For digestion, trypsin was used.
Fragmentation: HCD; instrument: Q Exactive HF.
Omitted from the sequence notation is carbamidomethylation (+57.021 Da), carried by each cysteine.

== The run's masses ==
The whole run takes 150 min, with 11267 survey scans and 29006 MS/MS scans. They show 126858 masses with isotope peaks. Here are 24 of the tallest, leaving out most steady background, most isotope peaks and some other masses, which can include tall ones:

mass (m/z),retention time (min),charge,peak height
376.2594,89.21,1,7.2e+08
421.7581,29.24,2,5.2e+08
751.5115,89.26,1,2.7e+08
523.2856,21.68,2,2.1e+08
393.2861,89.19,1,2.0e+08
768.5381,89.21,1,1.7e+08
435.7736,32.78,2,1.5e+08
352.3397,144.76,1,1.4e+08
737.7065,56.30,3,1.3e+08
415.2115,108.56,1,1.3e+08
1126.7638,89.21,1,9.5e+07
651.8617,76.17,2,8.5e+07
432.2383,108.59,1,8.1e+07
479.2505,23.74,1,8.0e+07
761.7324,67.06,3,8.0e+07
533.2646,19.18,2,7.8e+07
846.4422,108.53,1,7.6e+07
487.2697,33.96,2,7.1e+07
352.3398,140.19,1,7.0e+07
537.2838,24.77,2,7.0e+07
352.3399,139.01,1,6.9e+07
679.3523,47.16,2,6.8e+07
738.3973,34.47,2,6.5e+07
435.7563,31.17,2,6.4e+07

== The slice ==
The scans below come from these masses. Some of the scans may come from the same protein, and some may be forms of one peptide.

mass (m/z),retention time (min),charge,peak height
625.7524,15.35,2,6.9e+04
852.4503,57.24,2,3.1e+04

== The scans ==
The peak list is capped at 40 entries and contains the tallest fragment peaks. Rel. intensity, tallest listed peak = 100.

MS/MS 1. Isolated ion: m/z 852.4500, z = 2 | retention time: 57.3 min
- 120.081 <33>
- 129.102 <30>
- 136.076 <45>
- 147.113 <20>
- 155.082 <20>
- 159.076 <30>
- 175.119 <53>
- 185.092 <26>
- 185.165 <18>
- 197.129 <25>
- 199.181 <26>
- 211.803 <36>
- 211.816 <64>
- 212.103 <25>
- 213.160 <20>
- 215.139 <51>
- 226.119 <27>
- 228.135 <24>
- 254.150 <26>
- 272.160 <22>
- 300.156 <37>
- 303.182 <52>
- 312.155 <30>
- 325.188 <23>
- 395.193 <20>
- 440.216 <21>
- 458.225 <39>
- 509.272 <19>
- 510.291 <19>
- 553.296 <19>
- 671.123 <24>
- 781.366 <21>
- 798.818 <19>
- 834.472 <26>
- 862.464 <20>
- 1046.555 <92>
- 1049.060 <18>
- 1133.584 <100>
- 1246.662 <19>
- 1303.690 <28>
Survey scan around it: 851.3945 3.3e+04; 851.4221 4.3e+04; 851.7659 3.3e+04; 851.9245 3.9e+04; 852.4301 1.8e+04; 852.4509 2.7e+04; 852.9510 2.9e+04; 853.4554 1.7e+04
Peak annotations: 147.113: y1 | 510.291: y4 | 834.472: y7 | 1046.555: y9 | 1133.584: y10 | 1246.662: y11 | 1303.690: y12 | 300.156: b3 | 458.225: b5 | 129.102: y1-H2O | 440.216: b5-H2O | 553.296: b6-H2O | 159.076: a2 | 272.160: a3 | 185.092: int. SP | 197.129: int. LT-H2O | 212.103: int. PN | 215.139: int. LT | 228.135: int. NL | 325.188: int. PNL | 136.076: imm. Y
Match: ADLTGISPS[+27.9949]PNLYLSK, 80%

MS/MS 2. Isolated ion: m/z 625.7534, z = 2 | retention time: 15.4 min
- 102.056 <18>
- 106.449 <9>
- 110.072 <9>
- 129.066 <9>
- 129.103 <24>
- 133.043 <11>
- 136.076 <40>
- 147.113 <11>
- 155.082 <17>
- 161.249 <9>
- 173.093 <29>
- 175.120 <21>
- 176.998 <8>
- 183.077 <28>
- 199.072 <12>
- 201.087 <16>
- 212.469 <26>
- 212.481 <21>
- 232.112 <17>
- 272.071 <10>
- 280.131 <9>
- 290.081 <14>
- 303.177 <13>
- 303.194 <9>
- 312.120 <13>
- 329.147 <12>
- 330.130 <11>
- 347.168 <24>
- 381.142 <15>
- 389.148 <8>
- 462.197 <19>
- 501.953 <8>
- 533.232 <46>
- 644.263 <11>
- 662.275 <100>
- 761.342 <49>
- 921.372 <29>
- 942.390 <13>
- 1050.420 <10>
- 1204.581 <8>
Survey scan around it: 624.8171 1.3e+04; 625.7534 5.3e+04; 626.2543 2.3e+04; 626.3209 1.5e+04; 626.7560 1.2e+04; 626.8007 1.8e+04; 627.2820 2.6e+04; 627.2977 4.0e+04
Peak annotations: 175.120: y1 | 347.168: y3 | 462.197: y4 | 533.232: y5 | 662.275: y6 | 761.342: y7 | 921.372: y8 | 1050.420: y9 | 201.087: b2 | 330.130: b3 | 644.263: y6-H2O | 183.077: b2-H2O | 312.120: b3-H2O | 102.056: a1 | 173.093: a2 | 272.071: int. EC-H2O | 290.081: int. EC | 389.148: int. ECV | 133.043: imm. C(cam)
Match: EAECVEADS[+27.9949]GR, 90%

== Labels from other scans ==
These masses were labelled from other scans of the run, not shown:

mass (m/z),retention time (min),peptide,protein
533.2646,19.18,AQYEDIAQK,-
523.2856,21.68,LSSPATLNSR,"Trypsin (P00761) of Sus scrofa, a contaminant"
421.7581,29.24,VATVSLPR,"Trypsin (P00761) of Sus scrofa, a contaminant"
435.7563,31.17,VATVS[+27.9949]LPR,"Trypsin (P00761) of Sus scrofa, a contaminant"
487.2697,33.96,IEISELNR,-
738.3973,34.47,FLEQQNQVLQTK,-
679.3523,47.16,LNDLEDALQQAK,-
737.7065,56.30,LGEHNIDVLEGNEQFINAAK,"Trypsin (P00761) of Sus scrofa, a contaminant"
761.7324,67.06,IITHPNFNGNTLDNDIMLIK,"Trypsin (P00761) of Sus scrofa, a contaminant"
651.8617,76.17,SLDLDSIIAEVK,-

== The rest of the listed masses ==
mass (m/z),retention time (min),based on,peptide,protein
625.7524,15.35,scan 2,EAECVEADS[+27.9949]GR,-
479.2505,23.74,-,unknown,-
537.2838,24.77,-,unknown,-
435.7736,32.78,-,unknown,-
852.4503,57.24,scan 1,ADLTGISPS[+27.9949]PNLYLSK (uncertain),-
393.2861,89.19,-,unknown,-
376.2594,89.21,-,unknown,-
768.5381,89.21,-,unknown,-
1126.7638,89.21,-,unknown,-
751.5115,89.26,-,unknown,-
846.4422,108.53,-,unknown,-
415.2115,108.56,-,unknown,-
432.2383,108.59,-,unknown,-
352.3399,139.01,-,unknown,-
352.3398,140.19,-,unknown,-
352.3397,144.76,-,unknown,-